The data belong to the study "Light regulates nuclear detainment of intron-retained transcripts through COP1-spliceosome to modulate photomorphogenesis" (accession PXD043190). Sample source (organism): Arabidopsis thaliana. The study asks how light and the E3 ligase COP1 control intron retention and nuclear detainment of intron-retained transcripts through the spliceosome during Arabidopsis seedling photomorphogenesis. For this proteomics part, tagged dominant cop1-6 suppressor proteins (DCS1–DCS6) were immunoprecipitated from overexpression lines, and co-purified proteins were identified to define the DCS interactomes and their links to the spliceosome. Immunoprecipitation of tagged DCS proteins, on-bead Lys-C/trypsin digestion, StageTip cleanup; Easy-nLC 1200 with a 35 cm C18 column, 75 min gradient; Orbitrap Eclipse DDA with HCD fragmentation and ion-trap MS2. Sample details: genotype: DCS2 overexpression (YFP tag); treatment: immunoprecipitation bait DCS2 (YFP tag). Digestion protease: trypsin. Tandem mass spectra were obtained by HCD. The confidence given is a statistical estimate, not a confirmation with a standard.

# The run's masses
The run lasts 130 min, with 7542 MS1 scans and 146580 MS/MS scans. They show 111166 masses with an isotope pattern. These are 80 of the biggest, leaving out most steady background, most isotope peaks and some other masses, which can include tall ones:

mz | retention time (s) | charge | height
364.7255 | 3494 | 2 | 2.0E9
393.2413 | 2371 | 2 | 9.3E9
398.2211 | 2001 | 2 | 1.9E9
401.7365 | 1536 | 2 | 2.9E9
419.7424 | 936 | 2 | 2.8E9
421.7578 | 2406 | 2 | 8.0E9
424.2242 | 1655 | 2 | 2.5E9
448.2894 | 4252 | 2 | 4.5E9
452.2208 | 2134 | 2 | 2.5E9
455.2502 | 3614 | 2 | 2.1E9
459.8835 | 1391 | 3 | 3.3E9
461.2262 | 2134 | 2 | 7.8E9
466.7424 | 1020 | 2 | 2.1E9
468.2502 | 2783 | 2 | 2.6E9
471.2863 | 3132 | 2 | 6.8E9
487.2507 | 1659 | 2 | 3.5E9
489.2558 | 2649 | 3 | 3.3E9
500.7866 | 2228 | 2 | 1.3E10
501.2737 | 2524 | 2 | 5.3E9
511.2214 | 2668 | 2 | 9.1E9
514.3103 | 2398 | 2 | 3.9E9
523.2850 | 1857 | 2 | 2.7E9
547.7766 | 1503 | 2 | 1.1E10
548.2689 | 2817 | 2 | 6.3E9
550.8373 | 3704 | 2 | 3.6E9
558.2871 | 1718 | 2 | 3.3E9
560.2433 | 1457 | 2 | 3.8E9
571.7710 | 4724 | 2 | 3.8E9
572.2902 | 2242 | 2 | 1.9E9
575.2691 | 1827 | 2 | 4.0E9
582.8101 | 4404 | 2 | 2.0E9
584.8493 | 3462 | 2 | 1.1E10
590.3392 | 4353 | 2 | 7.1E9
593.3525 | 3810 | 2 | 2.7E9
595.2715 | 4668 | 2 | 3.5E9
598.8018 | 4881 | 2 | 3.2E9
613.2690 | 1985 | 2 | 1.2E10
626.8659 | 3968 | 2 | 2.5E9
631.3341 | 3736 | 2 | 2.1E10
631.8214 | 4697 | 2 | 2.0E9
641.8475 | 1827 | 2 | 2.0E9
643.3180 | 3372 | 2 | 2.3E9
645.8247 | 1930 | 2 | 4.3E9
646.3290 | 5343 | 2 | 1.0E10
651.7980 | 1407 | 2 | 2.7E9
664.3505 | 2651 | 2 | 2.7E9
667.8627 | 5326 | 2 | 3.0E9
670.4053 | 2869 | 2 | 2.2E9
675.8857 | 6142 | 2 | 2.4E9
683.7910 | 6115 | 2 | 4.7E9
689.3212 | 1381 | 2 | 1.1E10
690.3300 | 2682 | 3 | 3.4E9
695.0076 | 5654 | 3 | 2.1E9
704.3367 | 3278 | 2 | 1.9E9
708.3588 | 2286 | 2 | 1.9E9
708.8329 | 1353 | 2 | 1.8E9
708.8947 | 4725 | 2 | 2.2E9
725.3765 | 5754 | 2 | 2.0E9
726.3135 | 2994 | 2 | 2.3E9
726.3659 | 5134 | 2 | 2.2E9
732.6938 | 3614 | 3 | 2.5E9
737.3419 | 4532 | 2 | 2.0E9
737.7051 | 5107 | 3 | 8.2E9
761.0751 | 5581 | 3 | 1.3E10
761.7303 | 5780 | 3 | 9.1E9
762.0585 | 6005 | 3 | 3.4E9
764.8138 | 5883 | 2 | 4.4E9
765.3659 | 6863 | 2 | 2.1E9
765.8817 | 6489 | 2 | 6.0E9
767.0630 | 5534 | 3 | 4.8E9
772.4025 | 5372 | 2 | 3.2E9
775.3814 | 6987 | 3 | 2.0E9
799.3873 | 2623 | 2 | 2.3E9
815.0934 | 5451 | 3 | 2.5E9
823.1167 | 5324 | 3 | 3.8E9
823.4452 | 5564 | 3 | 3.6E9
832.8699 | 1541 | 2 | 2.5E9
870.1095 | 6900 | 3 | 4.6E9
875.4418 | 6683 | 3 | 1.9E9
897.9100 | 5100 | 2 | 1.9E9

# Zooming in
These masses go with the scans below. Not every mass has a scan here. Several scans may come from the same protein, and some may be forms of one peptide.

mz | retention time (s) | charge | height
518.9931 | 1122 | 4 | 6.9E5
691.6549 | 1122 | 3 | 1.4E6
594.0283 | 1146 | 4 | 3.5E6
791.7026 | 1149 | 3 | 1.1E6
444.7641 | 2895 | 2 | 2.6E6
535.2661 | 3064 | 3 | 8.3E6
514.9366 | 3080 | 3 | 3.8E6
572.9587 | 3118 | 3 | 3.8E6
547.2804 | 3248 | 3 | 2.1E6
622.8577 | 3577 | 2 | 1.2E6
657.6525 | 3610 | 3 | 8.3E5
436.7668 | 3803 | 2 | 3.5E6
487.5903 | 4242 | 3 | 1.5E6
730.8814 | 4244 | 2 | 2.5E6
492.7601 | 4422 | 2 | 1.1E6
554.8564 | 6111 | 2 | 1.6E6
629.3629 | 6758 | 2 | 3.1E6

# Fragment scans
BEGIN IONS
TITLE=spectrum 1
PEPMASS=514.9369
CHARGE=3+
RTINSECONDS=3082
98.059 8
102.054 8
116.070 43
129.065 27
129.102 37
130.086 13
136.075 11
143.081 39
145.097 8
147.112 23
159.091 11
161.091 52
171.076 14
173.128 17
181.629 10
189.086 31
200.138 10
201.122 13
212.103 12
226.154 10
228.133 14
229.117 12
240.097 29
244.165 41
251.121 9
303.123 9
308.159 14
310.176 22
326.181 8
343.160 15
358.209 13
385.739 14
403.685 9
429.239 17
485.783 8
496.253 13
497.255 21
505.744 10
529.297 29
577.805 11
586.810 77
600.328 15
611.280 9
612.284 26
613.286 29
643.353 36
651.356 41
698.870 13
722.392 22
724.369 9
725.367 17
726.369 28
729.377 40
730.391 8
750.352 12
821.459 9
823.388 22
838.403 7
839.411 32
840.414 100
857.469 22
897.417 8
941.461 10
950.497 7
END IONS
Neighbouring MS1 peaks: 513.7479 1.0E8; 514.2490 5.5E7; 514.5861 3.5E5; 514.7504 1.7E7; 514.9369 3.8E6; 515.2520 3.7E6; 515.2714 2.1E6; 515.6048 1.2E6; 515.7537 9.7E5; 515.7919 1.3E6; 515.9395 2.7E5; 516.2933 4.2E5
Proposed peptide: EQIDSLKEEINPK
Match confidence: 99%
Other contenders: nothing close
From: UDP-glycosyltransferase 75D1 (UGT75D1, O23406)
Peak annotations:
a1 102.054
y1-18 129.102
y1-17 130.086
y1 147.112
y2-18 226.154
b2-18 240.097
y2 244.165
y3 358.209
y7^2 429.239
y8^2 485.783
y9^2 529.297
y10-18^2 577.805
y10^2 586.810
y5 600.328
y11^2 643.353
y12-17^2 698.870
y6 729.377
y7 857.469
Probable co-eluting peptide: STNLDWYK, charge 2, m/z 513.75; its peaks: b2 189.086, y2 310.176, y3 496.253, y4 611.280, y5 724.369, y6 838.403

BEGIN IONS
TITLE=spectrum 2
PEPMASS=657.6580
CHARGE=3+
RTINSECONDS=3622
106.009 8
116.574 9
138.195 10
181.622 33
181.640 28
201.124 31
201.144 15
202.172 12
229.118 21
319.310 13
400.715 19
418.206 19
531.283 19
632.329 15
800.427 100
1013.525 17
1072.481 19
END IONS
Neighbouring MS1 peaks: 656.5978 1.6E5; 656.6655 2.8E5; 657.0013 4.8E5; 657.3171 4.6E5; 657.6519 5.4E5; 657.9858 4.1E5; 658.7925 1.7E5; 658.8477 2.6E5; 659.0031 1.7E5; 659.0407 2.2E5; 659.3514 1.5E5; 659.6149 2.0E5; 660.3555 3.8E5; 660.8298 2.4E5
Proposed peptide: VEEEDDIKNVPATIEGGR
Match confidence: 90%
Other contenders: nothing close
From: Dihydrolipoyllysine-residue acetyltransferase component 1 of pyruvate dehydrogenase complex, mitochondrial (LTA3, Q0WQF7)
Peak annotations:
y2^2 116.574
a2 201.124
b2 229.118
y8^2 400.715
y4 418.206
y5 531.283
y6 632.329
y8 800.427
y10 1013.525
b9 1072.481

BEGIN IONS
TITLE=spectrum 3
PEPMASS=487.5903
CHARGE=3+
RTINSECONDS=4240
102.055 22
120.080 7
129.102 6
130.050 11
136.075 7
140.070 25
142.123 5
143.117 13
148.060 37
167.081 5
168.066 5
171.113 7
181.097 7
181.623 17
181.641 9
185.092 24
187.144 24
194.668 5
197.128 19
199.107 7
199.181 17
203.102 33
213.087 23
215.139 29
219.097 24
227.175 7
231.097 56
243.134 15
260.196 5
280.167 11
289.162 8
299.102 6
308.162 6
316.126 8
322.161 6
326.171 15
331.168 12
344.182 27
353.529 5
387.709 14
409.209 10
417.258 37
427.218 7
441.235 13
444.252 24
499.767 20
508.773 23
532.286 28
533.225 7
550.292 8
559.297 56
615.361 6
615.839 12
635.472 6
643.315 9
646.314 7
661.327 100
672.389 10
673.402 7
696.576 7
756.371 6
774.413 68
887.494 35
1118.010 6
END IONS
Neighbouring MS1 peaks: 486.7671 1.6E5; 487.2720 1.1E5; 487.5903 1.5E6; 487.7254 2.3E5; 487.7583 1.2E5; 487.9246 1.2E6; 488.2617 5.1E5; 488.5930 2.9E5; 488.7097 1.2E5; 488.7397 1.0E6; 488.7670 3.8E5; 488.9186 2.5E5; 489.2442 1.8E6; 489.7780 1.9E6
Proposed peptide: ETLTELIEDNRK
Match confidence: 99%
Other contenders: nothing close
From: UDP-glycosyltransferase 75D1 (UGT75D1, O23406)
Peak annotations:
a1 102.055
y1-18 129.102
TL-28 internal 187.144
TL-18 internal 197.128
LI-28 internal 199.181
a2 203.102
b2-18 213.087
TL internal 215.139
LI internal 227.175
b2 231.097
EL internal 243.134
y5-18^2 322.161
b3-18 326.171
y5^2 331.168
b3 344.182
y6^2 387.709
y3 417.258
b4-18 427.218
y7^2 444.252
y8-18^2 499.767
y8^2 508.773
y4 532.286
y9-18^2 550.292
y9^2 559.297
y10^2 615.839
y5-18 643.315
y5 661.327
y6 774.413
y7 887.494

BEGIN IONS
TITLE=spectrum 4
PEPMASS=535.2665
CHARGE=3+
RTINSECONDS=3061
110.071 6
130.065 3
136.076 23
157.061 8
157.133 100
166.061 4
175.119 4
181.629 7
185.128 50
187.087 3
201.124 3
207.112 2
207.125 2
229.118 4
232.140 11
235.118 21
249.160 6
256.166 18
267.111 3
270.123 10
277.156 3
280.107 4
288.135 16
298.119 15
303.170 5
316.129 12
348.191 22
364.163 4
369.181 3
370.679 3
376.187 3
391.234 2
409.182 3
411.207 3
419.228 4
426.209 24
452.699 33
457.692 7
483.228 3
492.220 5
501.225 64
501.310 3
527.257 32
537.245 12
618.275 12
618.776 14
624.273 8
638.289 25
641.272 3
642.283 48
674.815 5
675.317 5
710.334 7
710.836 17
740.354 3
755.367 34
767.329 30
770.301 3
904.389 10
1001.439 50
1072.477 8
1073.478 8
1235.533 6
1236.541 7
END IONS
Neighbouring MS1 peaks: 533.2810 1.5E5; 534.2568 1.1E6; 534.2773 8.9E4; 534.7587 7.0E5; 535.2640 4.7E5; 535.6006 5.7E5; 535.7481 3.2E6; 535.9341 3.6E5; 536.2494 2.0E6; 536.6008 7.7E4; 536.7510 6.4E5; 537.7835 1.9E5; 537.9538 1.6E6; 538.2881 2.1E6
Proposed peptide: AIAIYAPHEGGYEGR
Match confidence: 99%
Other contenders: nothing close
From: NAD(P)H-quinone oxidoreductase subunit N, chloroplastic (ndhN, Q9LVM2)
Peak annotations:
immonium H 110.071
immonium Y 136.076
a2 157.133
y1 175.119
b2 185.128
PH-28 internal 207.125
y2 232.140
PH internal 235.118
IY-28 internal 249.160
b3 256.166
HE internal 267.111
IY internal 277.156
AIY internal 348.191
PHE internal 364.163
AIYA internal 419.228
y8^2 452.699
y9-18^2 492.220
y9^2 501.225
y11^2 618.275
y11^2 isotope 618.776
y6 638.289
y12^2 674.815
y12^2 isotope 675.317
y13^2 710.334
y7 767.329
y8 904.389
y9 1001.439
y10 1072.477
y10 isotope 1073.478
y11 1235.533
y11 isotope 1236.541

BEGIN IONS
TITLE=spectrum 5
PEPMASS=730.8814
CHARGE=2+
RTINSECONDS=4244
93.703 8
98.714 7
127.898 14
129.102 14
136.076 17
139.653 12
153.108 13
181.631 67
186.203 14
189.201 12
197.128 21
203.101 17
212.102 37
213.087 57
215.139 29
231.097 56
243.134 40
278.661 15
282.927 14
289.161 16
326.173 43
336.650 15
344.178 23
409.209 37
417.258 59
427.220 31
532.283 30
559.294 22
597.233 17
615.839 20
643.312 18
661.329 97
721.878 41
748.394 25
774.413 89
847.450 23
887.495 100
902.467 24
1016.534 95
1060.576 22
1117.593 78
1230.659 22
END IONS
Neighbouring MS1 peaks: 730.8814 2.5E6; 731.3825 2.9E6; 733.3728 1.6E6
The same neutral mass as scan 3, at another charge and at about the same time. Shared peaks include that scan's b3, y3, y4, y5, y6, y7, y9^2 and y10^2.
Proposed peptide: ETLTELIEDNRK
Match confidence: 99%
Other contenders: nothing close
From: UDP-glycosyltransferase 75D1 (UGT75D1, O23406)
Peak annotations:
y1-18 129.102
TL-18 internal 197.128
a2 203.101
b2-18 213.087
TL internal 215.139
b2 231.097
EL internal 243.134
b3-18 326.173
b3 344.178
y3 417.258
b4-18 427.220
y4 532.283
y9^2 559.294
y10^2 615.839
y5-18 643.312
y5 661.329
p-18^2 721.878
y6 774.413
y7 887.495
y8 1016.534
y9 1117.593
y10 1230.659

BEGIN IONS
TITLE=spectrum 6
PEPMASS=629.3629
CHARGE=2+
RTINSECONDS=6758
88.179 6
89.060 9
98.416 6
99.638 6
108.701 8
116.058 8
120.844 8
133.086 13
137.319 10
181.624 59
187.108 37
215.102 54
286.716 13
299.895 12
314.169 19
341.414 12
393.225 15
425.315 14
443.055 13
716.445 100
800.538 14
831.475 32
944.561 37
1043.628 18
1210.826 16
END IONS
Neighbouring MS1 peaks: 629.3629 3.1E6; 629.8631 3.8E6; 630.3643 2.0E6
Proposed peptide: DVVLDPLLAFR
Match confidence: 99%
Other contenders: nothing close
From: Dihydrolipoyllysine-residue acetyltransferase component 1 of pyruvate dehydrogenase complex, mitochondrial (LTA3, Q0WQF7)
Peak annotations:
a2 187.108
b2 215.102
b3 314.169
y3 393.225
y6 716.445
y7 831.475
y8 944.561
y9 1043.628

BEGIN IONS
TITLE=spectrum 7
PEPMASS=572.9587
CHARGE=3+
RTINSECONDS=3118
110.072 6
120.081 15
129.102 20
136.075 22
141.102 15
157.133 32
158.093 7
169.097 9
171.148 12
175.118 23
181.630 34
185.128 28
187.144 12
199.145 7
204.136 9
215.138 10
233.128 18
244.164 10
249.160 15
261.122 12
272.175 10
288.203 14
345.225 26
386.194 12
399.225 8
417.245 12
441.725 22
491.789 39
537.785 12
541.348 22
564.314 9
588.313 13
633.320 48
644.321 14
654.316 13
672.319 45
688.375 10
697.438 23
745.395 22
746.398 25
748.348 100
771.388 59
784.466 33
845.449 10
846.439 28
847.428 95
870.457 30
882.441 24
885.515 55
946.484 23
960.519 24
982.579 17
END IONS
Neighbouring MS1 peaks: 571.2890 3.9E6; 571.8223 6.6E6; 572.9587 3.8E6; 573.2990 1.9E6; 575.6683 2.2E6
Proposed peptide: KEEEGVVVVDSEEIR
Match confidence: 99%
Other contenders: nothing close
From: UDP-glycosyltransferase 75D1 (UGT75D1, O23406)
Peak annotations:
y1-17 158.093
y1 175.118
y2 288.203
b7^2 386.194
y3 417.245
y5 633.320
a6 644.321
b6-18 654.316
b6 672.319
y6 748.348
b7 771.388
b8 870.457
y8 946.484

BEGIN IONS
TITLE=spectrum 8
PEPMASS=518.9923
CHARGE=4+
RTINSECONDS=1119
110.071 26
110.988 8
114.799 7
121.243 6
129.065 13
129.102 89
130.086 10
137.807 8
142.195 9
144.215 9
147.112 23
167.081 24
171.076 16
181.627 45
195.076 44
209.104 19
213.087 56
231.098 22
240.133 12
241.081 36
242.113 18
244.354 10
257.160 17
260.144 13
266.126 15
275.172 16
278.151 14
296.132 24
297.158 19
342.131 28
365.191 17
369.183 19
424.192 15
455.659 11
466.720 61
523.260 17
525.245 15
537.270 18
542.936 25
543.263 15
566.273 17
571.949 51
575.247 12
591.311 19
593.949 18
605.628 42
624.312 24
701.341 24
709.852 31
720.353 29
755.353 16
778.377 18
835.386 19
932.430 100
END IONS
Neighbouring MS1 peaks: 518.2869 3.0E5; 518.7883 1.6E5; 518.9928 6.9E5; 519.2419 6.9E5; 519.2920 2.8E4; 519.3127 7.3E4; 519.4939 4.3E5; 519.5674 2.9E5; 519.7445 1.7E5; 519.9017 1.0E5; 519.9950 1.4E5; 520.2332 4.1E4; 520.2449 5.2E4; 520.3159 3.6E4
Proposed peptide: EETSAHQVMKPDESTQQK
Match confidence: 99%
Other contenders: nothing close
From: Dihydrolipoyllysine-residue acetyltransferase component 1 of pyruvate dehydrogenase complex, mitochondrial (LTA3, Q0WQF7)
Peak annotations:
immonium H 110.071
y1-18 129.102
y1-17 130.086
y1 147.112
AH internal 209.104
PD internal 213.087
a2 231.098
b2-18 241.081
y2-18 257.160
MK internal 260.144
HQ internal 266.126
y2 275.172
b3-18 342.131
HQV internal 365.191
SAHQ internal 424.192
y8^2 466.720
y14^3 542.936
y15^3 571.949
y5 591.311
y16^3 605.628
y12-17^2 701.341
y12^2 709.852
y6 720.353
y13^2 778.377
y7 835.386
y8 932.430

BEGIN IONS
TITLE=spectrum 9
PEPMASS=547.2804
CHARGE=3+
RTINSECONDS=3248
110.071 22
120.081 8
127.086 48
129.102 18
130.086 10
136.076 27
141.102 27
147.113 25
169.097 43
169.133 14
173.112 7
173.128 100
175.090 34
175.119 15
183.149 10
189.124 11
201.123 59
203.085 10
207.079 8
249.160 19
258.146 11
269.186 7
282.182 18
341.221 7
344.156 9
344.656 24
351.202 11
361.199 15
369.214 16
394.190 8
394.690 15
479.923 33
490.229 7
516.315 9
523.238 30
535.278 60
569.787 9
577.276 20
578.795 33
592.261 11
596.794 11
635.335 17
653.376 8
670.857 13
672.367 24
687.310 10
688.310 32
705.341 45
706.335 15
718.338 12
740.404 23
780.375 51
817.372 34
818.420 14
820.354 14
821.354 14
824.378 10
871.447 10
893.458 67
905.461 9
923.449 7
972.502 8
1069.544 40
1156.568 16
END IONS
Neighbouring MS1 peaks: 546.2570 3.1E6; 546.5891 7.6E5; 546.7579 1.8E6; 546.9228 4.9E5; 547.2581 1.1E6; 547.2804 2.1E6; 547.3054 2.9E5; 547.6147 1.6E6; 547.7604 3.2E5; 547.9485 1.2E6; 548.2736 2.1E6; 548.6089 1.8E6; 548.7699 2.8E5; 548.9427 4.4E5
Proposed peptide: AMPALSPTMSHGNVVK
Match confidence: 99%
Other contenders: nothing close
From: Dihydrolipoyllysine-residue acetyltransferase component 1 of pyruvate dehydrogenase complex, mitochondrial (LTA3, Q0WQF7)
Peak annotations:
immonium H 110.071
y1-18 129.102
y1-17 130.086
y1 147.113
y3^2 173.128
a2 175.090
b2 203.085
PAL internal 282.182
PALS internal 369.214
y14^3 479.923
y5 516.315
y10^2 535.278
y11-18^2 569.787
y11^2 578.795
y12^2 635.335
y6 653.376
y13^2 670.857
y7 740.404
y8 871.447
y9 972.502
y10 1069.544
y11 1156.568

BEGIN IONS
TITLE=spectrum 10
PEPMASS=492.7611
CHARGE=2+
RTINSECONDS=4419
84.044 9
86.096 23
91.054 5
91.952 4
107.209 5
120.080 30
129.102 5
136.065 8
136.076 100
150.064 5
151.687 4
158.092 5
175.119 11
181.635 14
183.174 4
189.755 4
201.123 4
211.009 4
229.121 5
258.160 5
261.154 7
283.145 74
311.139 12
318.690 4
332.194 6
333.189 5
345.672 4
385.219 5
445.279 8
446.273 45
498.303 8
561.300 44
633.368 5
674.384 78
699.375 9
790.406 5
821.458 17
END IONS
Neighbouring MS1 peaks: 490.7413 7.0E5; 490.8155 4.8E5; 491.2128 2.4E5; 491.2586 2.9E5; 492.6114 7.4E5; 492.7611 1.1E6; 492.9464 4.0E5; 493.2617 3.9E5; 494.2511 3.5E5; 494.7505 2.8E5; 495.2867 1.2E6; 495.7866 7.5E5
Proposed peptide: YFLDISAR
Match confidence: 99%
Other contenders: nothing close
From: NAD(P)H-quinone oxidoreductase subunit N, chloroplastic (ndhN, Q9LVM2)
Peak annotations:
immonium L/I 86.096
immonium F 120.080
immonium Y 136.076
y1-17 158.092
y1 175.119
IS internal 201.123
a2 283.145
b2 311.139
y3 333.189
y4 446.273
y5 561.300
y6 674.384
y7 821.458

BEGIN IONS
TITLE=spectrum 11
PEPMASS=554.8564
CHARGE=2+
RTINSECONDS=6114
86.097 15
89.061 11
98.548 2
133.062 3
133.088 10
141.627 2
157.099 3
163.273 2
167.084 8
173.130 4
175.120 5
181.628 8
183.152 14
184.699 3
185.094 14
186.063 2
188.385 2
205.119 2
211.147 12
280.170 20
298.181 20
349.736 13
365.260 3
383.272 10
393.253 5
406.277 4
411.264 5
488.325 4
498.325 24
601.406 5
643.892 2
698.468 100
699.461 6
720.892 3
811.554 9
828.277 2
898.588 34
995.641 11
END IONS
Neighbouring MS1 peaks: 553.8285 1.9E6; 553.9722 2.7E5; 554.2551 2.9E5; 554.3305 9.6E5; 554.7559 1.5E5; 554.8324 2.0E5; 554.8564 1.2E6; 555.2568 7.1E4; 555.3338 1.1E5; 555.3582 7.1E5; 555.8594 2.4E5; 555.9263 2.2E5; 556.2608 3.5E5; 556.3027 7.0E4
Proposed peptide: LPSLPLLTVR
Match confidence: 99%
Other contenders: nothing close
From: UDP-glycosyltransferase 75D1 (UGT75D1, O23406)
Peak annotations:
immonium L/I 86.097
PS-28 internal 157.099
PS-18 internal 167.084
y1 175.120
a2 183.152
PS internal 185.094
b2 211.147
b3-18 280.170
b3 298.181
y6^2 349.736
a4 383.272
b4-18 393.253
y7^2 406.277
b4 411.264
y4 488.325
y9^2 498.325
y5 601.406
y6 698.468
y7 811.554
y8 898.588
y9 995.641

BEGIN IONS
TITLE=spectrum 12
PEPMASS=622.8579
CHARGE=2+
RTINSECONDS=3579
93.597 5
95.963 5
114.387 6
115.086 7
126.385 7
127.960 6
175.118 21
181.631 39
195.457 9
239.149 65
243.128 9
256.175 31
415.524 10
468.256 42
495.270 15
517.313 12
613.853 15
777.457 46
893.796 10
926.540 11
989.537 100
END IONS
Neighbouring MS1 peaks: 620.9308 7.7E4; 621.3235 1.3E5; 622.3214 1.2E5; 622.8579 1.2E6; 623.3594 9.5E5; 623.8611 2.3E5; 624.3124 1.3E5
Proposed peptide: VRPDFLVVGSR
Match confidence: 99%
Other contenders: nothing close
From: UspA domain-containing protein (AN1_LOCUS22238, A0A654G180)
Peak annotations:
y1 175.118
b2-17 239.149
b2 256.175
b4 468.256
y9^2 495.270
p-18^2 613.853
y7 777.457
b8 926.540
y9 989.537

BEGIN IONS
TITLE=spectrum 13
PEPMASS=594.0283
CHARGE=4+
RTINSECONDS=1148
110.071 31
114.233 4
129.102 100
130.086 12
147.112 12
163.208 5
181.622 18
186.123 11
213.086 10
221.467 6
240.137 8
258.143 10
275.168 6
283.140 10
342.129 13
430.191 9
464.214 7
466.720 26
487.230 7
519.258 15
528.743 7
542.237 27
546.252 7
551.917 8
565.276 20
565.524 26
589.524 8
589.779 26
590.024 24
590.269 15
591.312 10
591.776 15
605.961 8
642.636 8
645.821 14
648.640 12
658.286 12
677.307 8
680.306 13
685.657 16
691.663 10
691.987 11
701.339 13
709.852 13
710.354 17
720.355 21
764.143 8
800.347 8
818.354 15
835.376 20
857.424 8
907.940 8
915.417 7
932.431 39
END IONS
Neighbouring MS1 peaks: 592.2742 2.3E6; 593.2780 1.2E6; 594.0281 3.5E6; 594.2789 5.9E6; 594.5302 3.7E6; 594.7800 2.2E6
Against scan 8, the neutral mass is about 300.14 Da heavier. Recurring here: that scan's y1, y2, y5, y6, y7, y8, y8^2 and y12^2.
Proposed peptide: DGKEETSAHQVMKPDESTQQK
Match confidence: 99%
Other contenders: nothing close
From: Dihydrolipoyllysine-residue acetyltransferase component 1 of pyruvate dehydrogenase complex, mitochondrial (LTA3, Q0WQF7)
Peak annotations:
immonium H 110.071
y1-18 129.102
y1-17 130.086
y1 147.112
GK internal 186.123
PD internal 213.086
y2-17 258.143
y2 275.168
b3-18 283.140
PDE internal 342.129
b4 430.191
y8^2 466.720
y13^3 519.258
b10^2 542.237
b15^3 551.917
y20^4 565.276
y20^4 isotope 565.524
p-18^4 589.524
p-17^4 589.779
y5 591.312
b11^2 591.776
y11^2 645.821
y17^3 648.640
y18^3 691.663
y12-17^2 701.339
y12^2 709.852
y12^2 isotope 710.354
y6 720.355
b8-18 800.347
b8 818.354
y7 835.376
y15^2 857.424
y16^2 907.940
y8-17 915.417
y8 932.431

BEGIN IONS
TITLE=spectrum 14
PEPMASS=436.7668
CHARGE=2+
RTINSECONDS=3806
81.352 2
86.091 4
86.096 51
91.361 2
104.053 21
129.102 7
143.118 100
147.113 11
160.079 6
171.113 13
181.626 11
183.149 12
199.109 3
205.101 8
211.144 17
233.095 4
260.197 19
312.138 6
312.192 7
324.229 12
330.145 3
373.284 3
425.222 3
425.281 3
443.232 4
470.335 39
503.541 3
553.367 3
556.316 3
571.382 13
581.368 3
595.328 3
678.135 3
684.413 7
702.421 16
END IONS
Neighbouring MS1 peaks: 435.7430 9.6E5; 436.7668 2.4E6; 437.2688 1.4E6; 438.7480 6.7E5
Proposed peptide: GLMTPIIK
Match confidence: 99%
Other contenders: nothing close
From: Dihydrolipoyllysine-residue acetyltransferase component 1 of pyruvate dehydrogenase complex, mitochondrial (LTA3, Q0WQF7)
Peak annotations:
immonium L/I 86.096
immonium M 104.053
y1-18 129.102
a2 143.118
y1 147.113
b2 171.113
PI-28 internal 183.149
TP internal 199.109
MT-28 internal 205.101
PI internal 211.144
MT internal 233.095
y2 260.197
MTP-18 internal 312.138
TPI internal 312.192
PII internal 324.229
MTP internal 330.145
y3 373.284
LMTP internal 443.232
y4 470.335
y5-18 553.367
y5 571.382
b6-18 595.328
y6-18 684.413
y6 702.421

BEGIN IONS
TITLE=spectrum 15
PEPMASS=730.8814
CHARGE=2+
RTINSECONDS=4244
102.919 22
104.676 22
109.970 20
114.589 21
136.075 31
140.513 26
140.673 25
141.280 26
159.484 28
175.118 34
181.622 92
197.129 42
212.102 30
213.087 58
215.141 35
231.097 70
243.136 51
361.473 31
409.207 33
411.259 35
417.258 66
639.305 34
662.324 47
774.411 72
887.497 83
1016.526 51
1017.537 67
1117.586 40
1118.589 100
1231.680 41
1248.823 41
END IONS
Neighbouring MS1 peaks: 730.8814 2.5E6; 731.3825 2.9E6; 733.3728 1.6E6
Same precursor as scan 5 and at about the same time. Recurring here: that scan's b2, y3, y6, y7, y8 and y9.
Proposed peptide: ETLTELIEDNRK
Match confidence: 99%
Other contenders: nothing close
From: UDP-glycosyltransferase 75D1 (UGT75D1, O23406)
Peak annotations:
b2-18 213.087
b2 231.097
y3 417.258
y6 774.411
y7 887.497
y8 1016.526
y9 1117.586

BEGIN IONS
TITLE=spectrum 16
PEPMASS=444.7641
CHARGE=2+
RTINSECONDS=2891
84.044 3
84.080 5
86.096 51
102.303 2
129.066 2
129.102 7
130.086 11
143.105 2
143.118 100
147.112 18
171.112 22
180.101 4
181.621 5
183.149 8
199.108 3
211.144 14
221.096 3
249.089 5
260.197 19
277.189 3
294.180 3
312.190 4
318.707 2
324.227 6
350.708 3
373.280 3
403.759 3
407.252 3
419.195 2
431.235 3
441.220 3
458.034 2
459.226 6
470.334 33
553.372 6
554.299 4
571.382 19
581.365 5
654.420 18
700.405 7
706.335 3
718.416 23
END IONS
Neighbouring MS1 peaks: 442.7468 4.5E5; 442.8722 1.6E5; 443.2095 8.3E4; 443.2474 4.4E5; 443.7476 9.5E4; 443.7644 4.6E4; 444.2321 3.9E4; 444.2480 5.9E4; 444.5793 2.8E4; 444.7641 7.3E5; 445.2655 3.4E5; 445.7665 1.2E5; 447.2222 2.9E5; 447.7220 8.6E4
Relative to scan 14, the neutral mass is about 15.99 Da heavier. Recurring here: that scan's b2, y1, y2, y3, y4 and y5. Moved by the same mass: scan 14's y6 to 718.416.
Proposed peptide: GLM[Oxidation]TPIIK
Match confidence: 99%
Other contenders: nothing close
From: Dihydrolipoyllysine-residue acetyltransferase component 1 of pyruvate dehydrogenase complex, mitochondrial (LTA3, Q0WQF7)
Peak annotations:
immonium K-17 84.080
immonium L/I 86.096
y1-18 129.102
y1-17 130.086
a2 143.118
y1 147.112
b2 171.112
PI-28 internal 183.149
TP internal 199.108
PI internal 211.144
M[Oxidation]T-28 internal 221.096
M[Oxidation]T internal 249.089
y2 260.197
y5-18^2 277.189
TPI-18 internal 294.180
TPI internal 312.190
PII internal 324.227
y6-18^2 350.708
y3 373.280
y7-18^2 407.252
b4 419.195
LM[Oxidation]TP internal 459.226
y4 470.334
y5-18 553.372
y5 571.382
y6-64 654.420
y6-18 700.405
y6 718.416

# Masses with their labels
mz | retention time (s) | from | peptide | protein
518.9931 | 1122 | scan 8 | EETSAHQVMKPDESTQQK | LTA3
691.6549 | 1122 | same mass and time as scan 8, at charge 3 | EETSAHQVMKPDESTQQK | LTA3
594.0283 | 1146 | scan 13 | DGKEETSAHQVMKPDESTQQK | LTA3
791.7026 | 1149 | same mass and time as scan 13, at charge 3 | DGKEETSAHQVMKPDESTQQK | LTA3
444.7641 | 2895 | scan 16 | GLM[Oxidation]TPIIK | LTA3
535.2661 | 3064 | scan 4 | AIAIYAPHEGGYEGR | ndhN
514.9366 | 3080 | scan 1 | EQIDSLKEEINPK | UGT75D1
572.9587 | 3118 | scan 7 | KEEEGVVVVDSEEIR | UGT75D1
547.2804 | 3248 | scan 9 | AMPALSPTMSHGNVVK | LTA3
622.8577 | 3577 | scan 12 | VRPDFLVVGSR | UspA domain-containing protein (A0A654G180)
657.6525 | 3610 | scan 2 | VEEEDDIKNVPATIEGGR | LTA3
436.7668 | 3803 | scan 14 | GLMTPIIK | LTA3
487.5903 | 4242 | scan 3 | ETLTELIEDNRK | UGT75D1
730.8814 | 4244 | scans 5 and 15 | ETLTELIEDNRK | UGT75D1
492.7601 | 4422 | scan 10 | YFLDISAR | ndhN
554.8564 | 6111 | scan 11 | LPSLPLLTVR | UGT75D1
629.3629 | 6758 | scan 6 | DVVLDPLLAFR | LTA3

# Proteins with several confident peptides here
- Scans 1, 3, 5, 7, 11 and 15: 4 peptides of UDP-glycosyltransferase 75D1 (UGT75D1, O23406). These scans cover residues 107-118, 184-193, 214-226 and 413-427 of its 474 residues.
- Scans 2, 6, 8, 9, 13, 14 and 16: 6 peptides of Dihydrolipoyllysine-residue acetyltransferase component 1 of pyruvate dehydrogenase complex, mitochondrial (LTA3, Q0WQF7). These scans cover residues 89-104, 161-199, 438-448 and 507-514 of its 637 residues.
- Scans 4 and 10: 2 peptides of NAD(P)H-quinone oxidoreductase subunit N, chloroplastic (ndhN, Q9LVM2). These scans cover residues 74-88 and 99-106 of its 209 residues.